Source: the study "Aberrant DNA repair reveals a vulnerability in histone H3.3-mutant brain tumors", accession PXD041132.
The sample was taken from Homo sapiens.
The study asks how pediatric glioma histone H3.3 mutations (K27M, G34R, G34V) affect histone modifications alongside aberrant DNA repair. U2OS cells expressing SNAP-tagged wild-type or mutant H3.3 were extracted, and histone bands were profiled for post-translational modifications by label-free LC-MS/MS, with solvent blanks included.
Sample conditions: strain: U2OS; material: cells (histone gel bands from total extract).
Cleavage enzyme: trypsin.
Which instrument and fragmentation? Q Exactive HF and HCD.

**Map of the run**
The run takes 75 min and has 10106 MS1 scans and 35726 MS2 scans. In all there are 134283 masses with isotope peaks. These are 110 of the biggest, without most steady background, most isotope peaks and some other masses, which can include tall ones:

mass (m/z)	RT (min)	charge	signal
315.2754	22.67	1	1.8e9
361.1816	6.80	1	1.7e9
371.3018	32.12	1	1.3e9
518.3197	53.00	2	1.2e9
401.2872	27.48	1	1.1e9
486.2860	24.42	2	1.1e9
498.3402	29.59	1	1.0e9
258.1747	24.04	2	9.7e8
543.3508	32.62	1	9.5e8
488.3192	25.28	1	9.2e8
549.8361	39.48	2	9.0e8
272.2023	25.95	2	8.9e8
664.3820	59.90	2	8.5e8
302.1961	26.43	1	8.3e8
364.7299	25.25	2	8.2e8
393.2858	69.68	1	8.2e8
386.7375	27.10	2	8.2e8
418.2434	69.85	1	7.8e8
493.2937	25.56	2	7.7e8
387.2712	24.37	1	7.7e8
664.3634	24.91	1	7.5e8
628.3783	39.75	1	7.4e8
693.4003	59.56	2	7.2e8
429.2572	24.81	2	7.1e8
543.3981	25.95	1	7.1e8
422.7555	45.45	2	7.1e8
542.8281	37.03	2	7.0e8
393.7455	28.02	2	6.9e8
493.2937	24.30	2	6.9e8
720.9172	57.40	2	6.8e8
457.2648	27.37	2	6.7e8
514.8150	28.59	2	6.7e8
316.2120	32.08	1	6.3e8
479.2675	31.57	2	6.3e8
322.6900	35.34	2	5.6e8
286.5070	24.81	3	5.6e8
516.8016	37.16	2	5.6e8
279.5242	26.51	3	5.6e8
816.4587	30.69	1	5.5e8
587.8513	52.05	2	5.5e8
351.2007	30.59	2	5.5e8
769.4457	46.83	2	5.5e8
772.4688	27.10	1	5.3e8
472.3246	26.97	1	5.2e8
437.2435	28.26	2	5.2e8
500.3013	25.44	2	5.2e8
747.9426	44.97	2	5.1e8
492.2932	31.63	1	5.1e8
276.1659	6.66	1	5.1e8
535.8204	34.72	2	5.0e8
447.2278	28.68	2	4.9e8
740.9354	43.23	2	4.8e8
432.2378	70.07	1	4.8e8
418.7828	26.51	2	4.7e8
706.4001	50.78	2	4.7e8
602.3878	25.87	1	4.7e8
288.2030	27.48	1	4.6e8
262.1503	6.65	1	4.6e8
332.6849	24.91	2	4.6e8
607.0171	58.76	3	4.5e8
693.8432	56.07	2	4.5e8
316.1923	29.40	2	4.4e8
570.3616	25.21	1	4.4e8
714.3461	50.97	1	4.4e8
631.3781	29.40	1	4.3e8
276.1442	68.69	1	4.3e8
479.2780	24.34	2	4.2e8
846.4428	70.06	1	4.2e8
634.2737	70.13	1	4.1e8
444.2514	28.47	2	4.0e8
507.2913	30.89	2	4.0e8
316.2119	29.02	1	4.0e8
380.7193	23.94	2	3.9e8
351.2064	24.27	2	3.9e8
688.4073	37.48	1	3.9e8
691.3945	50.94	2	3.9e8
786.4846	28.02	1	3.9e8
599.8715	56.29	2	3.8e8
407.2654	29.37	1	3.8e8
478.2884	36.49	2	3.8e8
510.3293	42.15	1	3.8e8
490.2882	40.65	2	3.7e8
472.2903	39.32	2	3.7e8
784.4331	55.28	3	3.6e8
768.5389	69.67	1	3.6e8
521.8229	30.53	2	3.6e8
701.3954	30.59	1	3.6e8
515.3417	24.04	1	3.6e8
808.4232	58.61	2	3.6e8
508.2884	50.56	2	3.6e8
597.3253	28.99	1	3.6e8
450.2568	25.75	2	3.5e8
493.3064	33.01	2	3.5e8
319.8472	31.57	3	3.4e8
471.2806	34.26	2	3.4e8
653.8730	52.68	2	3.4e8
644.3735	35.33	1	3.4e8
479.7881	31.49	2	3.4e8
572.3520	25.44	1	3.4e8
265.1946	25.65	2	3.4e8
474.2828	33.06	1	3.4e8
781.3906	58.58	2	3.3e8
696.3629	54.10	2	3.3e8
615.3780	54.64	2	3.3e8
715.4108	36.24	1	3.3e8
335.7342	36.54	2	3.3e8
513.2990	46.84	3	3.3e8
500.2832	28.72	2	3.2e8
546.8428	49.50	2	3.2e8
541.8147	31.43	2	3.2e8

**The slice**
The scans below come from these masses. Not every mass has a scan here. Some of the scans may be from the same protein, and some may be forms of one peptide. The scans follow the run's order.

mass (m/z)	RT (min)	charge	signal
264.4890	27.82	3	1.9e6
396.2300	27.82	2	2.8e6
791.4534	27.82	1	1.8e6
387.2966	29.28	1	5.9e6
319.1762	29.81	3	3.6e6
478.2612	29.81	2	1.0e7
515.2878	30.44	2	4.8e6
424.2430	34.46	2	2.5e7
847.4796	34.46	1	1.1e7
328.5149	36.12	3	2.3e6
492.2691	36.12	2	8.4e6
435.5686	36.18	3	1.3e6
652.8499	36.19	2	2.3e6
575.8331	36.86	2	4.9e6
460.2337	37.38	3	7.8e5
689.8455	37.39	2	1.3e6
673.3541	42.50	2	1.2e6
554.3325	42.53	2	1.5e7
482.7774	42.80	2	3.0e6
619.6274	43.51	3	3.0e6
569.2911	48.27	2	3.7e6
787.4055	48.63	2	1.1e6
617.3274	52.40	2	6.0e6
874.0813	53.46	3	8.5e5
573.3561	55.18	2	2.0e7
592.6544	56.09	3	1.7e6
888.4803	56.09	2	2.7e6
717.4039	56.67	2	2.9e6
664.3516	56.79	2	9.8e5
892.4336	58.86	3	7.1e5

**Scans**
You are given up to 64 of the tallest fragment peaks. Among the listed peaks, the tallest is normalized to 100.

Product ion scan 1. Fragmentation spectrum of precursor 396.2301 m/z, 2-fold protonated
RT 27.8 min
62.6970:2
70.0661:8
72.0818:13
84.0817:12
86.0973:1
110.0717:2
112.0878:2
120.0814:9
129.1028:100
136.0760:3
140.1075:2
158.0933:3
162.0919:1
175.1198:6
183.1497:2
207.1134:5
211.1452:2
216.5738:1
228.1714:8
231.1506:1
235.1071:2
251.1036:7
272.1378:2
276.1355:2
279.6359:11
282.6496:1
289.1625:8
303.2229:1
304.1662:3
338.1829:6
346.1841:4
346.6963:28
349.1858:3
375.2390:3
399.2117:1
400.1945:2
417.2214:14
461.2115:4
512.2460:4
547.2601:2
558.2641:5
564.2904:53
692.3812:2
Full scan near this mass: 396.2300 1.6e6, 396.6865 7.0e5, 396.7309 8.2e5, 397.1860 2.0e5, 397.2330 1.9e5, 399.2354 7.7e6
Matched peaks: y1+ +R 175.1198, y3+ +GG 289.1625, y4+ +Q 417.2214, y5+ +F 564.2904, y5++ 282.6496, y6+ +K 692.3812, y6++ 346.6963, b2+ +VK 228.1714, b3+ +F 375.2390, y1-NH3+ 158.0933, y3-NH3+ 272.1378, y4-H2O+ 399.2117, y4-NH3+ 400.1945, y5-NH3+ 547.2601, y6-NH3++ 338.1829, b2-NH3+ 211.1452, int(FQ) 276.1355, imm. V 72.0818, imm. K-NH3 84.0817, imm. R-NH3 112.0878, imm. F 120.0814
Hits:
#1 VKFQGGR - 0.98

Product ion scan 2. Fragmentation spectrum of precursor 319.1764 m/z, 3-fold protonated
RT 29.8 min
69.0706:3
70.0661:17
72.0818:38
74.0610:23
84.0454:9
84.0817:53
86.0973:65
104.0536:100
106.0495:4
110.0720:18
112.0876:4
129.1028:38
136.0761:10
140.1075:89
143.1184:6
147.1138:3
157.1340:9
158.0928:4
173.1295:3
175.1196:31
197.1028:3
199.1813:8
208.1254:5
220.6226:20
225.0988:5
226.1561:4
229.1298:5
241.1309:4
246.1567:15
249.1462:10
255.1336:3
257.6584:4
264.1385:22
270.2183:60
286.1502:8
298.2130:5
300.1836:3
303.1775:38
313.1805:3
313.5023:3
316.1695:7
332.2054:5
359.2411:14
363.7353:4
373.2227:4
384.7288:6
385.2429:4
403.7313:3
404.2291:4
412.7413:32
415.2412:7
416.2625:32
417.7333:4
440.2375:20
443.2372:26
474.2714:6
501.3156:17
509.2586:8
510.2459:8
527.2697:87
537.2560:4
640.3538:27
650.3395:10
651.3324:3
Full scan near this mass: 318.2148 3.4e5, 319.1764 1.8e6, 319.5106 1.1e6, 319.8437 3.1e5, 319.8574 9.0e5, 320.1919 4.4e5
Matched peaks: y1+ +R 175.1196, y2+ +Q 303.1775, y3+ +H 440.2375, y3++ 220.6226, y4+ +S 527.2697, y4++ 264.1385, y5+ +I 640.3538, y6++ +K[Propionyl] 412.7413, b2+ +MK[Propionyl] 316.1695, y1-NH3+ 158.0928, y2-NH3+ 286.1502, y4-H2O+ 509.2586, y4-NH3+ 510.2459, y4-H2O++ 255.1336, y6-NH3++ 404.2291, p-NH3+++ 313.5023, int(SH-CO) 197.1028, int(SH) 225.0988, int(K[Propionyl]I-CO) 270.2183, int(K[Propionyl]I) 298.2130, int(K[Propionyl]IS) 385.2429, imm. Q-NH3 84.0454, imm. L/I 86.0973, imm. M 104.0536, imm. H 110.0720, imm. R-NH3 112.0876
Hits:
#1 MK[Propionyl]ISHQR - 0.90

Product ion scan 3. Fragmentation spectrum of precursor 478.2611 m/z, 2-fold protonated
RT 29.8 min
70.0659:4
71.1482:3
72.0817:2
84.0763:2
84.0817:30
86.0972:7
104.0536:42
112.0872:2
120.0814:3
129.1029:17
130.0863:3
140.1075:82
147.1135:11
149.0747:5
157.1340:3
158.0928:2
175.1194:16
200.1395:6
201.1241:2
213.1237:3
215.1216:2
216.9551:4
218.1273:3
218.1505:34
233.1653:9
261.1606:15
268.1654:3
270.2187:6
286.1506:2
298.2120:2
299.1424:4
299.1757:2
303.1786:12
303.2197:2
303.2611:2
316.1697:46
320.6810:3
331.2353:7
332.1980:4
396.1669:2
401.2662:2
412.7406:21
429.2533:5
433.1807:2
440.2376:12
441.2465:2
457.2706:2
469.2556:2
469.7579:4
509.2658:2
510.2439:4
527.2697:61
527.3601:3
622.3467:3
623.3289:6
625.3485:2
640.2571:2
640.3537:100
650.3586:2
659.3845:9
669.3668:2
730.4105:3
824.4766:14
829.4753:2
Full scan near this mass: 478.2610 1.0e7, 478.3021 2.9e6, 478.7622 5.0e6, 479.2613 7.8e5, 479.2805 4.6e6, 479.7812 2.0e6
The same neutral mass as scan 2, in a different charge state and at about the same time. The peaks in common include scan 2's b2+, y1+, y2+, y3+, y4+, y5+ and y6++.
Matched peaks: y1+ +R 175.1194, y2+ +Q 303.1786, y3+ +H 440.2376, y4+ +S 527.2697, y5+ +I 640.3537, y5++ 320.6810, y6+ +K[Propionyl] 824.4766, y6++ 412.7406, b2+ +MK[Propionyl] 316.1697, b3+ +I 429.2533, y1-NH3+ 158.0928, y2-NH3+ 286.1506, y4-NH3+ 510.2439, y5-H2O+ 622.3467, y5-NH3+ 623.3289, b2-NH3+ 299.1424, p-H2O++ 469.2556, int(IS) 201.1241, int(K[Propionyl]I-CO) 270.2187, int(K[Propionyl]I) 298.2120, imm. L/I 86.0972, imm. M 104.0536, imm. R-NH3 112.0872
Hits:
#1 MK[Propionyl]ISHQR - 0.90

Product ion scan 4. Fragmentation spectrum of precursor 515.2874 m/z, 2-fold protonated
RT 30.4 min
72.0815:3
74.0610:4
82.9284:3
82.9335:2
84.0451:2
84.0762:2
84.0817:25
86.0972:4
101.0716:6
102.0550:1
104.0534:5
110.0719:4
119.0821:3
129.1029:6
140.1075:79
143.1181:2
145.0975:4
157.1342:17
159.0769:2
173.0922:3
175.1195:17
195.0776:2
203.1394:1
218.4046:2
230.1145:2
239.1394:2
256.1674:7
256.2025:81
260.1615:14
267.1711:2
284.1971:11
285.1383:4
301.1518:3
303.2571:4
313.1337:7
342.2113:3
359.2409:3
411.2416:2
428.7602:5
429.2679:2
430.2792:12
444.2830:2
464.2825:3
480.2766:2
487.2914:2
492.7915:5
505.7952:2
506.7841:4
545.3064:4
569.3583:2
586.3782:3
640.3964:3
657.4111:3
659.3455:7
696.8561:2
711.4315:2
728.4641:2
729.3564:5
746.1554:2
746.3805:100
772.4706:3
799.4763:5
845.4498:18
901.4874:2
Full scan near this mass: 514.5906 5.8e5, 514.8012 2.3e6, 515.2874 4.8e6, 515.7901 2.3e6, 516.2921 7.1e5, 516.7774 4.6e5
Matched peaks: y1+ +R 175.1195, y2+ +K[Propionyl] 359.2409, y3+ +A 430.2792, y4+ +D 545.3064, y5+ +N 659.3455, y6+ +S 746.3805, y7+ +V 845.4498, b2+ +K[Propionyl]V 284.1971, y2-NH3+ 342.2113, y6-NH3+ 729.3564, b2-NH3+ 267.1711, a1+ 157.1342, a2+ 256.2025, int(AK[Propionyl]) 256.1674, int(VSN) 301.1518, imm. V 72.0815
Hits:
#1 K[Propionyl]VSNDAK[Propionyl]R - 0.80
#2 [Propionyl]-KVSNDAK[Propionyl]R - 0.10
Positional isomers that this scan does not fully resolve.

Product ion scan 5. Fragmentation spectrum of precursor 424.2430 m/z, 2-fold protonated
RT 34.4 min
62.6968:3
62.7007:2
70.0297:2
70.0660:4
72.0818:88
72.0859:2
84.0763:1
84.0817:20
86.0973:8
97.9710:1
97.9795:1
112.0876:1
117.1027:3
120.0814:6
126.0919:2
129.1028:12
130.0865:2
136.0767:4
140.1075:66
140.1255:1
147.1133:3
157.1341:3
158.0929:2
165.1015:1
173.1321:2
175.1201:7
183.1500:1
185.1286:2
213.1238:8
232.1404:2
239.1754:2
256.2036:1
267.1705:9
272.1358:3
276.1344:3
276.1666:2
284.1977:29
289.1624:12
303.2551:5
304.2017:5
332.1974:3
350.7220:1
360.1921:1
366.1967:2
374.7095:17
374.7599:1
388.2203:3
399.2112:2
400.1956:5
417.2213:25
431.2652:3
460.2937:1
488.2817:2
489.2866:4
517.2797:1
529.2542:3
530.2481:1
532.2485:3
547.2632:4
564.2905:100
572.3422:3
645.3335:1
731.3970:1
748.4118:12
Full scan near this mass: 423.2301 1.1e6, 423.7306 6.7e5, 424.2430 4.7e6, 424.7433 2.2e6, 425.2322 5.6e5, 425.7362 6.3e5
Compared with scan 1, this peptide measures about 56.03 Da heavier. The peaks in common include that scan's y1+, y3+, y4+ and y5+. Moved by the same mass, divided by the ion's charge: that scan's b2+ to 284.1977, b3+ to 431.2652, y6+ to 748.4118, y6++ to 374.7095.
Matched peaks: y1+ +R 175.1201, y2+ +G 232.1404, y3+ +G 289.1624, y4+ +Q 417.2213, y5+ +F 564.2905, y6+ +K[Propionyl] 748.4118, y6++ 374.7095, b2+ +VK[Propionyl] 284.1977, b3+ +F 431.2652, y1-NH3+ 158.0929, y3-NH3+ 272.1358, y4-H2O+ 399.2112, y4-NH3+ 400.1956, y5-NH3+ 547.2632, y6-NH3++ 366.1967, b2-NH3+ 267.1705, a2+ 256.2036, int(FQ) 276.1344, int(K[Propionyl]F-CO) 304.2017, int(K[Propionyl]F) 332.1974, int(K[Propionyl]FQG) 517.2797, imm. V 72.0818, imm. R-NH3 112.0876, imm. F 120.0814
Hits:
#1 VK[Propionyl]FQGGR - 0.90

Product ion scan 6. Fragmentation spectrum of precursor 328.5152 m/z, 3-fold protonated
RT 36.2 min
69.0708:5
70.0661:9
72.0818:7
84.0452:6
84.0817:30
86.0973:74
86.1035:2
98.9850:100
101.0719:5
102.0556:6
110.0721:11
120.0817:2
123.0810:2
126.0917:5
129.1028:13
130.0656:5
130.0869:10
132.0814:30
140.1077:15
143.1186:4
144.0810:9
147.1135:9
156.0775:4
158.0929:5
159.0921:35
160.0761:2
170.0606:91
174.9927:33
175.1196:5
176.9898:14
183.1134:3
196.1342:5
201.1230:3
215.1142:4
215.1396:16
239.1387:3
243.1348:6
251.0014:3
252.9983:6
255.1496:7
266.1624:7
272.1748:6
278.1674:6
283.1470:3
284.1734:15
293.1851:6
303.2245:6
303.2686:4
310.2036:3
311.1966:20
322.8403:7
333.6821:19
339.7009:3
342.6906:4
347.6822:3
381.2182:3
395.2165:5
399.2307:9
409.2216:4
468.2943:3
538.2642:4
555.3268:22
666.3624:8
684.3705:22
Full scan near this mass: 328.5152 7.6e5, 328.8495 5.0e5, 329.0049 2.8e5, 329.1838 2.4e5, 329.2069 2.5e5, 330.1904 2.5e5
Matched peaks: y1+ +K 147.1135, y2+ +H 284.1734, y3+ +K[Propionyl] 468.2943, y4+ +S 555.3268, y4++ 278.1674, y5+ +E 684.3705, y5++ 342.6906, y6++ +I 399.2307, y1-H2O+ 129.1028, y1-NH3+ 130.0869, y2-H2O+ 266.1624, y5-H2O+ 666.3624, y5-H2O++ 333.6821, a2+ 272.1748, p-NH3+++ 322.8403, int(SK[Propionyl]H) 409.2216, int(ESK[Propionyl]H) 538.2642, imm. E-H2O 84.0452, imm. K-NH3 84.0817, imm. L/I 86.0973, imm. E 102.0556, imm. H 110.0721, imm. W 159.0921
Hits:
#1 WIESK[Propionyl]HK - 0.90

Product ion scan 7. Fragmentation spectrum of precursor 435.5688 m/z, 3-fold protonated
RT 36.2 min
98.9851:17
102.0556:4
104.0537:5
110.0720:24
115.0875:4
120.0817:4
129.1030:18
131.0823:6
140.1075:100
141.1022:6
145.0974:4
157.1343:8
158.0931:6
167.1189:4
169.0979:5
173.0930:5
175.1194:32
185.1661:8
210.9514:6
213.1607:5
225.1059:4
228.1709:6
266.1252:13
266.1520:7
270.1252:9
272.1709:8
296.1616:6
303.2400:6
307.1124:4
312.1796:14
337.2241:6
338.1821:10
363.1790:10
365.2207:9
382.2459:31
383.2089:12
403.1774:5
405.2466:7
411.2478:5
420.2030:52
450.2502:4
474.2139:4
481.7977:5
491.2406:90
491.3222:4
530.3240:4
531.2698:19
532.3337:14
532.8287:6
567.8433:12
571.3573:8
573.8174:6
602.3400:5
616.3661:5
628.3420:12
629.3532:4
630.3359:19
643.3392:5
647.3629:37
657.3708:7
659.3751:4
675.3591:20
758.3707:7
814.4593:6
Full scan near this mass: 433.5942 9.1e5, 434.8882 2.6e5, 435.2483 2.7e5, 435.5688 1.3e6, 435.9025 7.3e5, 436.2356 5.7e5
Matched peaks: y1+ +R 175.1194, y4+ +GGM 420.2030, y5+ +A 491.2406, y6+ +K[Propionyl] 675.3591, y6++ 338.1821, b3+ +AGH 266.1252, b4+ +P 363.1790, b6+ +PA 531.2698, b7+ +V 630.3359, b8+ +K[Propionyl] 814.4593, y1-NH3+ 158.0931, y4-NH3+ 403.1774, y5-NH3+ 474.2139, a7+ 602.3400, int(PPA) 266.1520, int(PPAV) 365.2207, imm. M 104.0537, imm. H 110.0720
Hits:
#1 AGHPPAVK[Propionyl]AGGMR - 0.90

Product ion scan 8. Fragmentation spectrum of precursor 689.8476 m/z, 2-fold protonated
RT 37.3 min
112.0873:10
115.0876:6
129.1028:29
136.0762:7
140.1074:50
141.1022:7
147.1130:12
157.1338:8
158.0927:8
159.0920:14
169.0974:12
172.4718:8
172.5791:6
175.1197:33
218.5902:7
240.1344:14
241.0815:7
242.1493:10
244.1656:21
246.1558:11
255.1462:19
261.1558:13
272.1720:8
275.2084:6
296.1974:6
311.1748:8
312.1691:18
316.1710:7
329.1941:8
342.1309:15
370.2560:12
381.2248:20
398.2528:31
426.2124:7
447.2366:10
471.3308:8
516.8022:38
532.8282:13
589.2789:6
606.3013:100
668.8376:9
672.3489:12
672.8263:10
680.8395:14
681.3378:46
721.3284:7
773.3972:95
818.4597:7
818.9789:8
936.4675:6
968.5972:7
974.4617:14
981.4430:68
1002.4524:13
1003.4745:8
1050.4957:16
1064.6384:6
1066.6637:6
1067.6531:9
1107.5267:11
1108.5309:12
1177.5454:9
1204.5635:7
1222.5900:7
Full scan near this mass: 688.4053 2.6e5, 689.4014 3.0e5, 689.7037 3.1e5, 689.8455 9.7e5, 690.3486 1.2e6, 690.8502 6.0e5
Matched peaks: y1+ +R 175.1197, y2+ +P 272.1720, y3+ +G 329.1941, y5+ +YN 606.3013, y6+ +D 721.3284, y8+ +PY 981.4430, b2+ +K[Propionyl]G 242.1493, b3+ +R 398.2528, b6+ +PYD 773.3972, b7+ +Y 936.4675, b8+ +N 1050.4957, b9+ +G 1107.5267, y1-NH3+ 158.0927, y2-NH3+ 255.1462, y3-NH3+ 312.1691, y4-NH3+ 426.2124, y5-NH3+ 589.2789, y10-NH3+ 1177.5454, b3-NH3+ 381.2248, a1+ 157.1338, a3+ 370.2560, p-H2O++ 680.8395, p-NH3++ 681.3378, imm. R-NH3 112.0873, imm. Y 136.0762, b9+ iso1 1108.5309
Hits:
#1 K[Propionyl]GRPYDYNGPR - 0.80
#2 [Propionyl]-KGRPYDYNGPR - 0.05
Positional isomers that this scan does not fully resolve.

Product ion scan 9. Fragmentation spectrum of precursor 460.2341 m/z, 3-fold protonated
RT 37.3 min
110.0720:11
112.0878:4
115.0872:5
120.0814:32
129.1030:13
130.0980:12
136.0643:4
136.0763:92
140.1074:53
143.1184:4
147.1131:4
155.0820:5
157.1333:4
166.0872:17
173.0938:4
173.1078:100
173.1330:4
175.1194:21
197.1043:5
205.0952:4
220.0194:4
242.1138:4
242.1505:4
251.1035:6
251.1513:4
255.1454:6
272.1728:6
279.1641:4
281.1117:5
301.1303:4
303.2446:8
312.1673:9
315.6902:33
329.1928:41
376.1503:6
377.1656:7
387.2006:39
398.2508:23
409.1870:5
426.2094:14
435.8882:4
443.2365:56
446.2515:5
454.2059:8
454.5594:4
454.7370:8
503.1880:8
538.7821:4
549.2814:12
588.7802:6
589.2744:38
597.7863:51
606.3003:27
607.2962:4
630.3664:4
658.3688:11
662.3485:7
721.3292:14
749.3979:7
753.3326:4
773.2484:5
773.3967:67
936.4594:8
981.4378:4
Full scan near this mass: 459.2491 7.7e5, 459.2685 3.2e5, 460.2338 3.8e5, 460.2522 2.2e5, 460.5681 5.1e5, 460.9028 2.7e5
Matched peaks: y1+ +R 175.1194, y2+ +P 272.1728, y3+ +G 329.1928, y4+ +N 443.2365, y5+ +Y 606.3003, y6+ +D 721.3292, y8+ +PY 981.4378, y10++ +GR 597.7863, b2+ +K[Propionyl]G 242.1505, b3+ +R 398.2508, b5+ +PY 658.3688, b6+ +D 773.3967, b6++ 387.2006, b7+ +Y 936.4594, y2-NH3+ 255.1454, y3-NH3+ 312.1673, y4-NH3+ 426.2094, y5-NH3+ 589.2744, y10-H2O++ 588.7802, a1+ 157.1333, p-NH3+++ 454.5594, int(GP) 155.0820, int(PYD) 376.1503, imm. R-NH3 112.0878, imm. Y 136.0763
Hits:
#1 K[Propionyl]GRPYDYNGPR - 0.75
#2 [Propionyl]-KGRPYDYNGPR - 0.15
Positional isomers that this scan does not fully resolve.

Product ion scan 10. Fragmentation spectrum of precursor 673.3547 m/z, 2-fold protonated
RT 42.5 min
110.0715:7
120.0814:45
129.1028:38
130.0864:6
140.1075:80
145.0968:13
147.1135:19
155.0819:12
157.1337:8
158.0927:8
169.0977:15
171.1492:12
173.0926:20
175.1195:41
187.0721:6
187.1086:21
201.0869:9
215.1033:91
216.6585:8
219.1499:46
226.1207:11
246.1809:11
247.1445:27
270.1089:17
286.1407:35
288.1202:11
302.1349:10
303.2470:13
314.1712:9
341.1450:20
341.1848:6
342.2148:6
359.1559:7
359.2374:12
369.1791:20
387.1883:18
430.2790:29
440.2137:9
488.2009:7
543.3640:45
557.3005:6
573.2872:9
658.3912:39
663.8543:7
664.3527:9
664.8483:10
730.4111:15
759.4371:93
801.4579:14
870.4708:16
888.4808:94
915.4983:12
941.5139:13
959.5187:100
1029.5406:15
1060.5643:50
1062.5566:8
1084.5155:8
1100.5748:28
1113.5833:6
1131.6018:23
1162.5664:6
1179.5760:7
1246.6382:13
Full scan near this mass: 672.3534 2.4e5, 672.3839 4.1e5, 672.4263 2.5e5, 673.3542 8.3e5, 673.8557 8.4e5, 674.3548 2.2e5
Matched peaks: y1+ +R 175.1195, y2+ +K[Propionyl] 359.2374, y3+ +A 430.2790, y4+ +L 543.3640, y5+ +D 658.3912, y6+ +T 759.4371, y7+ +E 888.4808, y8+ +A 959.5187, y9+ +T 1060.5643, y10+ +A 1131.6018, y11+ +D 1246.6382, b2+ +VD 215.1033, b3+ +A 286.1407, b4+ +T 387.1883, y1-NH3+ 158.0927, y2-NH3+ 342.2148, y7-H2O+ 870.4708, y8-H2O+ 941.5139, y10-H2O+ 1113.5833, y10-H2O++ 557.3005, b4-H2O+ 369.1791, b5-H2O+ 440.2137, a2+ 187.1086, p-H2O++ 664.3527, int(AT-CO) 145.0968, int(AT-H2O) 155.0819, int(AT) 173.0926, int(DA) 187.0721, int(AE) 201.0869, int(DAT-H2O) 270.1089, int(DAT) 288.1202, int(TAE) 302.1349, int(DATA) 359.1559, p-H2O++ iso1 664.8483
Hits:
#1 VDATAETDLAK[Propionyl]R - 0.90

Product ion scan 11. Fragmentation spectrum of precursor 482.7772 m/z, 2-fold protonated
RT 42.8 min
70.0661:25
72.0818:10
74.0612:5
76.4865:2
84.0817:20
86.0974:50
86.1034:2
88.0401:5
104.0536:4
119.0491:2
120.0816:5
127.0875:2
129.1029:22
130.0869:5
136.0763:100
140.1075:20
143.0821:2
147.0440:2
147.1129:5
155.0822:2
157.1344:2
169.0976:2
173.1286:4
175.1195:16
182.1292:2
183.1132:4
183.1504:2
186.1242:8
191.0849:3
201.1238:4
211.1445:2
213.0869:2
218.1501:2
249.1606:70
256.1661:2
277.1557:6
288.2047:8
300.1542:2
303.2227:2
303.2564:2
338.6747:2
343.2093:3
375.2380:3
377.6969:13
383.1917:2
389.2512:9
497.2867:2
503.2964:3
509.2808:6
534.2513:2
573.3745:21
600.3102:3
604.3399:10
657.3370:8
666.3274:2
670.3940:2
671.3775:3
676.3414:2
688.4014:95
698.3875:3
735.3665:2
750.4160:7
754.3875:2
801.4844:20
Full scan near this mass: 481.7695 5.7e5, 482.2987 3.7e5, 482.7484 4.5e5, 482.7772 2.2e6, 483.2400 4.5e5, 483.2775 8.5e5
Matched peaks: y1+ +R 175.1195, y2+ +I 288.2047, y3+ +T 389.2512, y4+ +K[Propionyl] 573.3745, y5+ +D 688.4014, y6+ +I 801.4844, b2+ +YI 277.1557, y5-H2O+ 670.3940, y5-NH3+ 671.3775, a2+ 249.1606, int(DK[Propionyl]) 300.1542, imm. T 74.0612, imm. L/I 86.0974, imm. D 88.0401, imm. Y 136.0763
Hits:
#1 YIDK[Propionyl]TIR - 0.90

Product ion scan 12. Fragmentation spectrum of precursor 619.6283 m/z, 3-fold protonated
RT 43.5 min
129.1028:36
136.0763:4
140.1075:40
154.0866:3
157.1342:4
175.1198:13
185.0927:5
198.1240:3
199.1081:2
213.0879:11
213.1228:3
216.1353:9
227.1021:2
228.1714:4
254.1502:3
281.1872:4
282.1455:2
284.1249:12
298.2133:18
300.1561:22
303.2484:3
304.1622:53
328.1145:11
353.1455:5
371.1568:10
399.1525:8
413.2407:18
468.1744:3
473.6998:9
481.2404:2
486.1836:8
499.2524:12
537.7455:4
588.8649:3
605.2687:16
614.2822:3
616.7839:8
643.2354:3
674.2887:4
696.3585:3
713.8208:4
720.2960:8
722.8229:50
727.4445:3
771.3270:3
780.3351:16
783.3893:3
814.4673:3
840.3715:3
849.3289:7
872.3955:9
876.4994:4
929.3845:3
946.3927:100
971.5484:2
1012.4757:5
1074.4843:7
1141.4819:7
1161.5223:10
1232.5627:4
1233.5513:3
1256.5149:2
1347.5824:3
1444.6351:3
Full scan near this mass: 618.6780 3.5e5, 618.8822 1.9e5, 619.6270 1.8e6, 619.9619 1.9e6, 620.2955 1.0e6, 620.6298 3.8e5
Matched peaks: y1+ +R 175.1198, y2+ +E 304.1622, y4+ +WD 605.2687, y5+ +D 720.2960, y7+ +PE 946.3927, y7++ 473.6998, y8+ +K 1074.4843, y8++ 537.7455, y9+ +S 1161.5223, y10+ +A 1232.5627, y10++ 616.7839, y11+ +D 1347.5824, y11++ 674.2887, y12+ +P 1444.6351, y12++ 722.8229, y13++ +D 780.3351, y14++ +K[Propionyl] 872.3955, b2+ +IK[Propionyl] 298.2133, b3+ +D 413.2407, b6+ +PDA 696.3585, b7+ +S 783.3893, y12-H2O++ 713.8208, y13-H2O++ 771.3270, b2-NH3+ 281.1872, int(DP-CO) 185.0927, int(SK-H2O) 198.1240, int(PE-CO) 199.1081, int(DP) 213.0879, int(SK) 216.1353, int(PE) 227.1021, int(PDA) 284.1249, int(K[Propionyl]D) 300.1561, int(DPD) 328.1145, int(PDAS) 371.1568, int(DPDA) 399.1525, int(PDASK) 499.2524, int(PEDWD) 643.2354
Hits:
#1 IK[Propionyl]DPDASKPEDWDER - 0.90

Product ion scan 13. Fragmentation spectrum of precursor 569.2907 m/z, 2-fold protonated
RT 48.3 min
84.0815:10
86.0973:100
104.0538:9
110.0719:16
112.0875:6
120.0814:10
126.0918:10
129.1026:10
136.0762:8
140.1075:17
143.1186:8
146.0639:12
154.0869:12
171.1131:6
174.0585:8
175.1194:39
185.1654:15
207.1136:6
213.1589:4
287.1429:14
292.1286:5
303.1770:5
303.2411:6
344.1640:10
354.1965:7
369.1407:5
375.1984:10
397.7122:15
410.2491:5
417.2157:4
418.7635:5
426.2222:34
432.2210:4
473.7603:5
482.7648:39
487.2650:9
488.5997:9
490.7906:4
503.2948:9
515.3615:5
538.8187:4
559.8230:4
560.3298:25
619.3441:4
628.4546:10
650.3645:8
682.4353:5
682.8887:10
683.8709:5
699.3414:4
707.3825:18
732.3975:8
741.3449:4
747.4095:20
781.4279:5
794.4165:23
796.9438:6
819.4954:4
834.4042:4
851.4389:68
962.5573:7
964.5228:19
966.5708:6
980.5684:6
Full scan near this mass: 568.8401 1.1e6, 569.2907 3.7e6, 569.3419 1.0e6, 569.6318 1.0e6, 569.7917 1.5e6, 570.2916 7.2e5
Matched peaks: y1+ +R 175.1194, y3+ +AE 375.1984, y4+ +K 503.2948, y5+ +F 650.3645, y6+ +G 707.3825, y6++ 354.1965, y7+ +S 794.4165, y7++ 397.7122, y8+ +G 851.4389, y8++ 426.2222, y9+ +L 964.5228, y9++ 482.7648, b1+ +[Acetyl]-M 174.0585, b2+ +L 287.1429, b3+ +G 344.1640, y8-H2O++ 417.2157, y9-H2O++ 473.7603, a1+ 146.0639, int(LG-CO) 143.1186, int(LG) 171.1131, int(SGF) 292.1286, imm. K-NH3 84.0815, imm. L/I 86.0973, imm. M 104.0538, imm. R-NH3 112.0875, imm. F 120.0814
Hits:
#1 [Acetyl]-MLGSGFKAER - 0.99

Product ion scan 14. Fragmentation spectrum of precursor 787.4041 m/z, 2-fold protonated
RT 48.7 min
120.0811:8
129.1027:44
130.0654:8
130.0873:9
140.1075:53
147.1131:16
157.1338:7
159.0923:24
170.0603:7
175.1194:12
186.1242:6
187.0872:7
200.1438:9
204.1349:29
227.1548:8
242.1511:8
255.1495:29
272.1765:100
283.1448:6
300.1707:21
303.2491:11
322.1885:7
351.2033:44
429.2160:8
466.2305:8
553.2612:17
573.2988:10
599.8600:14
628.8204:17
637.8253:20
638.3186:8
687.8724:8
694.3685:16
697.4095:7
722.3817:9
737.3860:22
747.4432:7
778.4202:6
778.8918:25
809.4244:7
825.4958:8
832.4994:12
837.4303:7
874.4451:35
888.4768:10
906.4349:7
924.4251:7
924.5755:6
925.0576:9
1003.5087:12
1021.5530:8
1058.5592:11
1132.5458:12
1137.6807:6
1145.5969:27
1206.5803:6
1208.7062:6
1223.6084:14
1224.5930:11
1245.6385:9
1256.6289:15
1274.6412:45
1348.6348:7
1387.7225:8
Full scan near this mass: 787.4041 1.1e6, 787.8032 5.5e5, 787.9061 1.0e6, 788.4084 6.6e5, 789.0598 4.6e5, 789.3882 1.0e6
Against scan 6, the neutral mass is about 590.27 Da heavier. The peaks in common include scan 6's y1+. Shifted by that mass, divided by the ion's charge: that scan's y2+ to 874.4451 (y7+ here), y3+ to 1058.5592 (y8+ here), y4+ to 1145.5969 (y9+ here), y4++ to 573.2988 (y9++ here), y5+ to 1274.6412 (y10+ here).
Matched peaks: y1+ +K 147.1131, y2+ +G 204.1349, y3+ +F 351.2033, y4+ +D 466.2305, y5+ +S 553.2612, y6+ +K[Propionyl] 737.3860, y7+ +H 874.4451, y8+ +K[Propionyl] 1058.5592, y9+ +S 1145.5969, y9++ 573.2988, y10+ +E 1274.6412, y10++ 637.8253, y11+ +I 1387.7225, y11++ 694.3685, b2+ +WI 300.1707, b3+ +E 429.2160, b6+ +SK[Propionyl]H 837.4303, b7+ +K[Propionyl] 1021.5530, b9+ +SD 1223.6084, y1-H2O+ 129.1027, y1-NH3+ 130.0873, y2-H2O+ 186.1242, y10-H2O+ 1256.6289, y10-H2O++ 628.8204, b9-NH3+ 1206.5803, a2+ 272.1765, p-NH3++ 778.8918, int(K[Propionyl]H) 322.1885, imm. F 120.0811, imm. W 159.0923
Hits:
#1 WIESK[Propionyl]HK[Propionyl]SDFGK - 0.90

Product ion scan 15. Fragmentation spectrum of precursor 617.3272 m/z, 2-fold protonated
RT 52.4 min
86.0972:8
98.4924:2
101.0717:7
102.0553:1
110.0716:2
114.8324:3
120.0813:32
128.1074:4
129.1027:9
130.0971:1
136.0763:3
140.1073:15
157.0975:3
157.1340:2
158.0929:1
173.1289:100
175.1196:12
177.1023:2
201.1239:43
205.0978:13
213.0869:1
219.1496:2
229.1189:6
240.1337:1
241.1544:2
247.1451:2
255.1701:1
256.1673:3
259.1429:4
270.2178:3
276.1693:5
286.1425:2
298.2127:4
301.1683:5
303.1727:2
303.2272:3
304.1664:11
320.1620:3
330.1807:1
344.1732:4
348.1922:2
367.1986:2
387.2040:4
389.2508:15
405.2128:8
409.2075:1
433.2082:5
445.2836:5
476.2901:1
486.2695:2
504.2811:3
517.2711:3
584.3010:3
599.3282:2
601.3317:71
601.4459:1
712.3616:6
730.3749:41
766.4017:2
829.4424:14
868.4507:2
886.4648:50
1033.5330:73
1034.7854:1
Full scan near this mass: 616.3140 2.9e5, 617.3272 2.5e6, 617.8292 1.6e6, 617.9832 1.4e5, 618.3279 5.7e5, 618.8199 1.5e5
Matched peaks: y1+ +R 175.1196, y2+ +T 276.1693, y3+ +L 389.2508, y5+ +PD 601.3317, y5++ 301.1683, y7+ +VE 829.4424, y8+ +G 886.4648, y9+ +F 1033.5330, y9++ 517.2711, b2+ +TV 201.1239, b3+ +F 348.1922, b4+ +G 405.2128, b5+ +V 504.2811, b7+ +EP 730.3749, y1-NH3+ 158.0929, y2-NH3+ 259.1429, y5-NH3+ 584.3010, y8-H2O+ 868.4507, b3-H2O+ 330.1807, b4-H2O+ 387.2040, b5-H2O+ 486.2695, b7-H2O+ 712.3616, a2+ 173.1289, a5+ 476.2901, int(GV-CO) 129.1027, int(GV) 157.0975, int(FG-CO) 177.1023, int(FG) 205.0978, int(PD) 213.0869, int(VF-CO) 219.1496, int(VE) 229.1189, int(VF) 247.1451, int(GVE) 286.1425, int(VFG) 304.1664, int(FGVE) 433.2082, imm. L/I 86.0972, imm. E 102.0553, imm. F 120.0813
Hits:
#1 TVFGVEPDLTR - 0.99

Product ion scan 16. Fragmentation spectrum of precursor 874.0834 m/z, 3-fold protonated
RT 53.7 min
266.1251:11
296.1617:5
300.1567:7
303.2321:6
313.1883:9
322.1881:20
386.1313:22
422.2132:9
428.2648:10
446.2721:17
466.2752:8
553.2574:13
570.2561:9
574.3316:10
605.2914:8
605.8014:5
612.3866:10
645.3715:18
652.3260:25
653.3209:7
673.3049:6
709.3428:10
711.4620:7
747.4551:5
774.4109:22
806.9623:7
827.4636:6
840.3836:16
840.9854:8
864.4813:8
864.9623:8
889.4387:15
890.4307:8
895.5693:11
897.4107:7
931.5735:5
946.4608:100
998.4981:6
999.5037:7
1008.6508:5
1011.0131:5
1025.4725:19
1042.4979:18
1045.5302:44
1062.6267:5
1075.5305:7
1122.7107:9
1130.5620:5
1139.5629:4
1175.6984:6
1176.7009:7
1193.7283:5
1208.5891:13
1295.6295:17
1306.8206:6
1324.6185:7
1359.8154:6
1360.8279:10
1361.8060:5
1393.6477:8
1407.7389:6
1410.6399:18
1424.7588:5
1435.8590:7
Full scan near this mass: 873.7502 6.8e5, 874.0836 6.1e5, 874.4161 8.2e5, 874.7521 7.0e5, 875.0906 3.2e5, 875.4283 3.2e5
Matched peaks: y3+ +PRR 428.2648, y18++ 1011.0131, y19++ +E 1075.5305, y21++ +HQ[Deamidated] 1208.5891
Hits:
#1 GFHQ[Deamidated]EVFLGKDLGGFDEDAEPRR - 0.45
#2 GFHQEVFLGKDLGGFDEDAEPRR at M+1 - 0.10
#3 anything else - 0.45
The 1 Da shift has two readings: isotope or deamidation.

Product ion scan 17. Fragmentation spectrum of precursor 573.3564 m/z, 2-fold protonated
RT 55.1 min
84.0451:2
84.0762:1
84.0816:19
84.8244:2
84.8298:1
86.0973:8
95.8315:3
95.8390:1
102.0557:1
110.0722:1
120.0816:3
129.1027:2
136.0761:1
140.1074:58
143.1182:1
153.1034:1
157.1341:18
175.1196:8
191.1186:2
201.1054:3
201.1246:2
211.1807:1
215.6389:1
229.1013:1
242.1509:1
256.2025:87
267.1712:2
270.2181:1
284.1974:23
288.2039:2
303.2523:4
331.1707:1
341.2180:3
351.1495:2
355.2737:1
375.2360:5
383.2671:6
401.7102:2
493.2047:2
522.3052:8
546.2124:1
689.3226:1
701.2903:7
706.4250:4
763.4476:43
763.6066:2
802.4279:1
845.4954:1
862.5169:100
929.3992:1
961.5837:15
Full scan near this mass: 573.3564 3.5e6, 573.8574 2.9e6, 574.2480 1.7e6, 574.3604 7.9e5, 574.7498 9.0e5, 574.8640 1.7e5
Matched peaks: y1+ +R 175.1196, y2+ +I 288.2039, y3+ +S 375.2360, y4+ +F 522.3052, y5+ +K[Propionyl] 706.4250, y6+ +G 763.4476, y7+ +V 862.5169, y8+ +V 961.5837, b2+ +K[Propionyl]V 284.1974, b3+ +V 383.2671, y7-NH3+ 845.4954, b2-NH3+ 267.1712, a1+ 157.1341, a2+ 256.2025, a3+ 355.2737, int(SI) 201.1246, int(GK[Propionyl]) 242.1509, int(VGK[Propionyl]) 341.2180, imm. L/I 86.0973, imm. F 120.0816
Hits:
#1 K[Propionyl]VVGK[Propionyl]FSIR - 0.90

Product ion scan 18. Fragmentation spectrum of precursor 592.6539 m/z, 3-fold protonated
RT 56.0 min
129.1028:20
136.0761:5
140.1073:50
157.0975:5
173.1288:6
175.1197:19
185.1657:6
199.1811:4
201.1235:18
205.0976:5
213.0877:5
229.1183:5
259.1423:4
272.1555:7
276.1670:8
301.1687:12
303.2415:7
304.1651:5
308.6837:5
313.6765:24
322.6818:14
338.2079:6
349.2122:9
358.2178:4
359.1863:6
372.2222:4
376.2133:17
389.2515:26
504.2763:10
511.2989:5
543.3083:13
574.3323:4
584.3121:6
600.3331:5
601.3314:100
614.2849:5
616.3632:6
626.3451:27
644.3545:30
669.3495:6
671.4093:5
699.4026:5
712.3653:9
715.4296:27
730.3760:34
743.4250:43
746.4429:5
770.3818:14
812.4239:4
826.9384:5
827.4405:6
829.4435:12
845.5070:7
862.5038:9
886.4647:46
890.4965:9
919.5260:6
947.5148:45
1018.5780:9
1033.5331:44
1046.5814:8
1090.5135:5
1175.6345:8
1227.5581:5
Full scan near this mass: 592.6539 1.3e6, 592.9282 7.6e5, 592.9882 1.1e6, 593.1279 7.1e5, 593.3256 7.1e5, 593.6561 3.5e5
Compared with scan 15, this peptide measures about 542.30 Da heavier. The peaks in common include scan 15's y1+, y2+, y3+, y5+, y5++, y7+, y8+ and y9+. Moved by the same mass: that scan's b2+ to 743.4250 (b6+ here), b3+ to 890.4965 (b7+ here), b4+ to 947.5148 (b8+ here), b5+ to 1046.5814 (b9+ here).
Matched peaks: y1+ +R 175.1197, y2+ +T 276.1670, y3+ +L 389.2515, y4+ +D 504.2763, y5+ +P 601.3314, y5++ 301.1687, y6+ +E 730.3760, y7+ +V 829.4435, y8+ +G 886.4647, y9+ +F 1033.5331, b3+ +RAM 359.1863, b4+ +K[Propionyl] 543.3083, b4++ 272.1555, b5+ +T 644.3545, b5++ 322.6818, b6+ +V 743.4250, b7+ +F 890.4965, b8+ +G 947.5148, b9+ +V 1046.5814, b10+ +E 1175.6345, y2-NH3+ 259.1423, y6-H2O+ 712.3653, y7-NH3+ 812.4239, b5-H2O+ 626.3451, b5-H2O++ 313.6765, a5+ 616.3632, a6+ 715.4296, a7+ 862.5038, a8+ 919.5260, int(GV-CO) 129.1028, int(GV) 157.0975, int(TV-CO) 173.1288, int(TV) 201.1235, int(FG) 205.0976, int(PD) 213.0877, int(VE) 229.1183, int(VFG) 304.1651
Hits:
#1 RAMK[Propionyl]TVFGVEPDLTR - 0.90

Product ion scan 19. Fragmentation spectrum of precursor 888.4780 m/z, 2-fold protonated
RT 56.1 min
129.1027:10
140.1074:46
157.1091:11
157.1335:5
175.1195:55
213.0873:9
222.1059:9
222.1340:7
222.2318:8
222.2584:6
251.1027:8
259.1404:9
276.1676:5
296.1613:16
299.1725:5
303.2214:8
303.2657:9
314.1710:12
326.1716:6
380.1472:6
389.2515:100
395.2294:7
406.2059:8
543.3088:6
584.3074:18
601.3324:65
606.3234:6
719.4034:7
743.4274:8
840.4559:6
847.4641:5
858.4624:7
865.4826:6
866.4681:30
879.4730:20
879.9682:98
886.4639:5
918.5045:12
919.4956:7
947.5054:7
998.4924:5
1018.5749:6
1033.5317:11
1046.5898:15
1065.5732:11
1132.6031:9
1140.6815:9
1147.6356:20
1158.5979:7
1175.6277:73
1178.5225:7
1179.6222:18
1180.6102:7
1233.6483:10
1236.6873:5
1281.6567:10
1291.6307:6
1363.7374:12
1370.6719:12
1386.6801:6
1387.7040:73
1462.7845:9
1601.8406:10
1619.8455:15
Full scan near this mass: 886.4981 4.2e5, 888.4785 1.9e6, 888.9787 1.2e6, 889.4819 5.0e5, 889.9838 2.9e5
The same neutral mass as scan 18, at another charge and at about the same time. Recurring here: that scan's b9+, b10+, y1+, y2+, y3+, y5+, y8+ and y9+.
Matched peaks: y1+ +R 175.1195, y2+ +T 276.1676, y3+ +L 389.2515, y5+ +PD 601.3324, y8+ +GVE 886.4639, y9+ +F 1033.5317, y10+ +V 1132.6031, y11+ +T 1233.6483, y14+ +AMK[Propionyl] 1619.8455, b4+ 543.3088, b6+ +TV 743.4274, b9+ +FGV 1046.5898, b10+ +E 1175.6277, b12+ +PD 1387.7040, b14+ +LT 1601.8406, y1-H2O+ 157.1091, y2-NH3+ 259.1404, y5-NH3+ 584.3074, b10-NH3+ 1158.5979, b12-NH3+ 1370.6719, a10+ 1147.6356, p-H2O++ 879.4730, p-NH3++ 879.9682, int(PD) 213.0873, int(VEP) 326.1716
Hits:
#1 RAMK[Propionyl]TVFGVEPDLTR - 0.90

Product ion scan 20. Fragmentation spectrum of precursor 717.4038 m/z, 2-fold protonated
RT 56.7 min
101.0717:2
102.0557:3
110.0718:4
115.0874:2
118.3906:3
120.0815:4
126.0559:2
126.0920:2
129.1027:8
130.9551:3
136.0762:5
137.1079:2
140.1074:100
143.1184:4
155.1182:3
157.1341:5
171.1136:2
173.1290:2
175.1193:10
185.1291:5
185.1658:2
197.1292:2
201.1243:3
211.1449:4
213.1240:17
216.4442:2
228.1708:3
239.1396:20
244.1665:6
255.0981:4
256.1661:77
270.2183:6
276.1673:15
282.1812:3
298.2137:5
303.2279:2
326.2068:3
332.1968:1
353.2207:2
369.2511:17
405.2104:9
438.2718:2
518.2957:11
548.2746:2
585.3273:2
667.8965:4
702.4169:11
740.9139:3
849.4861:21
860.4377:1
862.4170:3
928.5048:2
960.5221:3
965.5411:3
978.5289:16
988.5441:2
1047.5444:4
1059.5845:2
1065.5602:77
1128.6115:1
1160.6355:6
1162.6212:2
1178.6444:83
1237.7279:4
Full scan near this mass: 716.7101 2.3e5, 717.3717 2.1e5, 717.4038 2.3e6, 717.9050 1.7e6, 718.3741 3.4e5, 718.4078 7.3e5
Matched peaks: y1+ +R 175.1193, y2+ +T 276.1673, y3+ +E 405.2104, y4+ +L 518.2957, y5+ +K[Propionyl] 702.4169, y6+ +F 849.4861, y7+ +E 978.5289, y8+ +S 1065.5602, y9+ +L 1178.6444, b2+ +AK[Propionyl] 256.1661, b3+ +L 369.2511, b5+ +SE 585.3273, y7-H2O+ 960.5221, y8-H2O+ 1047.5444, y9-H2O+ 1160.6355, b2-NH3+ 239.1396, b4-H2O+ 438.2718, a2+ 228.1708, int(LS-CO) 173.1290, int(LS) 201.1243, int(K[Propionyl]L-CO) 270.2183, int(K[Propionyl]L) 298.2137, int(FK[Propionyl]) 332.1968, int(SEFK[Propionyl]) 548.2746, imm. E 102.0557, imm. F 120.0815
Hits:
#1 AK[Propionyl]LSEFK[Propionyl]LETR - 0.90

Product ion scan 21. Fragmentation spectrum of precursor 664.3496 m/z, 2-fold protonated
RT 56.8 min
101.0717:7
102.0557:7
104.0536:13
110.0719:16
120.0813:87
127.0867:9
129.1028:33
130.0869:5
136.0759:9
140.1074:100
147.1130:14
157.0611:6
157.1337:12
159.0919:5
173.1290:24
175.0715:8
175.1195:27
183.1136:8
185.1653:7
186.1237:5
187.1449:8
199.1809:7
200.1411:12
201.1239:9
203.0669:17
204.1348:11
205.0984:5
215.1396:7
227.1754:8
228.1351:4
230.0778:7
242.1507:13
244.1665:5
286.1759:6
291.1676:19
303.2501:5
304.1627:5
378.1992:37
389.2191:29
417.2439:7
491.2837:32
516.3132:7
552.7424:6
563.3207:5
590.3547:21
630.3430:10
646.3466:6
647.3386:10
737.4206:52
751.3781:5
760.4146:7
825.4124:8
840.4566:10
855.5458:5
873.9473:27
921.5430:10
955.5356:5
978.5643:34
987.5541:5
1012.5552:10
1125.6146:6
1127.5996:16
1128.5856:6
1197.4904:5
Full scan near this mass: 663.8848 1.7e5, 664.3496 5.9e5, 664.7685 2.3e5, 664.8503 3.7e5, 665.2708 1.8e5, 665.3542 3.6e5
Matched peaks: y1+ +K 147.1130, y2+ +G 204.1348, y3+ +S 291.1676, y4+ +S 378.1992, y5+ +L 491.2837, y6+ +V 590.3547, y7+ +F 737.4206, y8+ +K[Propionyl] 921.5430, y9+ +G 978.5643, y10++ +F 563.3207, b2+ +SD 203.0669, y1-H2O+ 129.1028, y1-NH3+ 130.0869, y2-H2O+ 186.1237, a2+ 175.0715, int(FGK[Propionyl]) 389.2191, imm. F 120.0813
Hits:
#1 SDFGK[Propionyl]FVLSSGK - 0.90

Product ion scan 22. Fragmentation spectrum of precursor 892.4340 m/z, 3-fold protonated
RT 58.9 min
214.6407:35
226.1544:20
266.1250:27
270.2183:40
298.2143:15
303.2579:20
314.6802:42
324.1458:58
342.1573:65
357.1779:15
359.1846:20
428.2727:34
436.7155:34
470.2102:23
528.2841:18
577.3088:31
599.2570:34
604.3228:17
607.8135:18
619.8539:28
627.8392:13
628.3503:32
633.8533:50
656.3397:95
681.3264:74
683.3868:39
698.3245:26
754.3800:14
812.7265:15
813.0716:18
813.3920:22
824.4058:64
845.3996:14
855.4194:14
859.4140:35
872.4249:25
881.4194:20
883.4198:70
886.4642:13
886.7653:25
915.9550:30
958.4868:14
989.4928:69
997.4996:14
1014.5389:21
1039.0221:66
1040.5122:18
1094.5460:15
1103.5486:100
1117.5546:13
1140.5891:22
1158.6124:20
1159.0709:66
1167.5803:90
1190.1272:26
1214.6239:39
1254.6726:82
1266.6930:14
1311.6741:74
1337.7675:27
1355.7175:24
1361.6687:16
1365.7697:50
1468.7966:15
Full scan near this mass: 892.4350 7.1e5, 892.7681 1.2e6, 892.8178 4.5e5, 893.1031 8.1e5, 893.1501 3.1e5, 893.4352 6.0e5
Matched peaks: y3+ +PRR 428.2727, y3++ 214.6407, y5+ +AE 628.3503, y5++ 314.6802, y7+ +ED 872.4249, y7++ 436.7155, y12+ 1361.6687, y12++ 681.3264, y15++ +GK[Propionyl]D 859.4140, y16++ +L 915.9550, y17++ +F 989.4928, y18++ +V 1039.0221, y19++ +E 1103.5486, y20++ +Q 1167.5803, y21+++ +H 824.4058, b3+ +GFH 342.1573, b4+ +Q 470.2102, b5+ +E 599.2570, b6+ +V 698.3245, b7+ +F 845.3996, b8+ +L 958.4868, y19-H2O++ 1094.5460, y20-NH3++ 1159.0709, b3-H2O+ 324.1458, b9-H2O+ 997.4996, p-NH3+++ 886.7653, int(HQ) 266.1250, int(QEV) 357.1779
Hits:
#1 GFHQEVFLGK[Propionyl]DLGGFDEDAEPRR - 0.40
#2 anything else - 0.60

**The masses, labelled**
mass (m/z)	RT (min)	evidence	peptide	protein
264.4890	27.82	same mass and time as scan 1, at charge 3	VKFQGGR	LSM7
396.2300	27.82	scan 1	VKFQGGR	LSM7
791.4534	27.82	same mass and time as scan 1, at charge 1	VKFQGGR	LSM7
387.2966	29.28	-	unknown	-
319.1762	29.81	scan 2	MK[Propionyl]ISHQR	BMI1
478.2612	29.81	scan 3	MK[Propionyl]ISHQR	BMI1
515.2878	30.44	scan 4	K[Propionyl]VSNDAK[Propionyl]R (site uncertain)	PDIA4
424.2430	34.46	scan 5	VK[Propionyl]FQGGR	LSM7
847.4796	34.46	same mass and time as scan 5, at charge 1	VK[Propionyl]FQGGR	LSM7
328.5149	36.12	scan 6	WIESK[Propionyl]HK	CALR
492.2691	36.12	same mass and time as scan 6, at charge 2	WIESK[Propionyl]HK	CALR
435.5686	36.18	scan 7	AGHPPAVK[Propionyl]AGGMR	DAP
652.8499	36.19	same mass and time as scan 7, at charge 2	AGHPPAVK[Propionyl]AGGMR	DAP
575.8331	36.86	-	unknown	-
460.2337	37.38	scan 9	K[Propionyl]GRPYDYNGPR (site uncertain)	PDIA4
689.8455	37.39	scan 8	K[Propionyl]GRPYDYNGPR (site uncertain)	PDIA4
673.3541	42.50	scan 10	VDATAETDLAK[Propionyl]R	PDIA4
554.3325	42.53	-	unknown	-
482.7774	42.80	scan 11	YIDK[Propionyl]TIR	LSM7
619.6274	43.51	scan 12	IK[Propionyl]DPDASKPEDWDER	CALR
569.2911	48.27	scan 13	[Acetyl]-MLGSGFKAER	IST1
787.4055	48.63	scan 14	WIESK[Propionyl]HK[Propionyl]SDFGK	CALR
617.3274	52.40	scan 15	TVFGVEPDLTR	CNDP2
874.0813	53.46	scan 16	GFHQ[Deamidated]EVFLGKDLGGFDEDAEPRR (only a guess)	SDF4, if the peptide is right
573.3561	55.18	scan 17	K[Propionyl]VVGK[Propionyl]FSIR	CNDP2
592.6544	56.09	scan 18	RAMK[Propionyl]TVFGVEPDLTR	CNDP2
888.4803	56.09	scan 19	RAMK[Propionyl]TVFGVEPDLTR	CNDP2
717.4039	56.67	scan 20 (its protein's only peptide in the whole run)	AK[Propionyl]LSEFK[Propionyl]LETR	ERI1 (rests on one peptide)
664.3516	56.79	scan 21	SDFGK[Propionyl]FVLSSGK	CALR
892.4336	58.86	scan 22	GFHQEVFLGK[Propionyl]DLGGFDEDAEPRR (only a guess)	SDF4, if the peptide is right

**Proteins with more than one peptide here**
- Scans 1, 5 and 11: 2 peptides of U6 snRNA-associated Sm-like protein LSm7 (LSM7, Q9UK45). These scans cover residues 18-31 of its 103 residues.
- Scans 4, 8, 9 and 10: 3 peptides of Protein disulfide-isomerase A4 (PDIA4, P13667). These scans cover residues 235-246, 260-270 and 401-408 of its 645 residues.
- Scans 6, 12, 14 and 21: 4 peptides of Calreticulin (CALR, P27797). These scans cover residues 37-55 and 208-222 of its 417 residues.
- Scans 15, 17, 18 and 19: 3 peptides of Cytosolic non-specific dipeptidase (CNDP2, Q96KP4). These scans cover residues 335-343 and 399-413 of its 475 residues.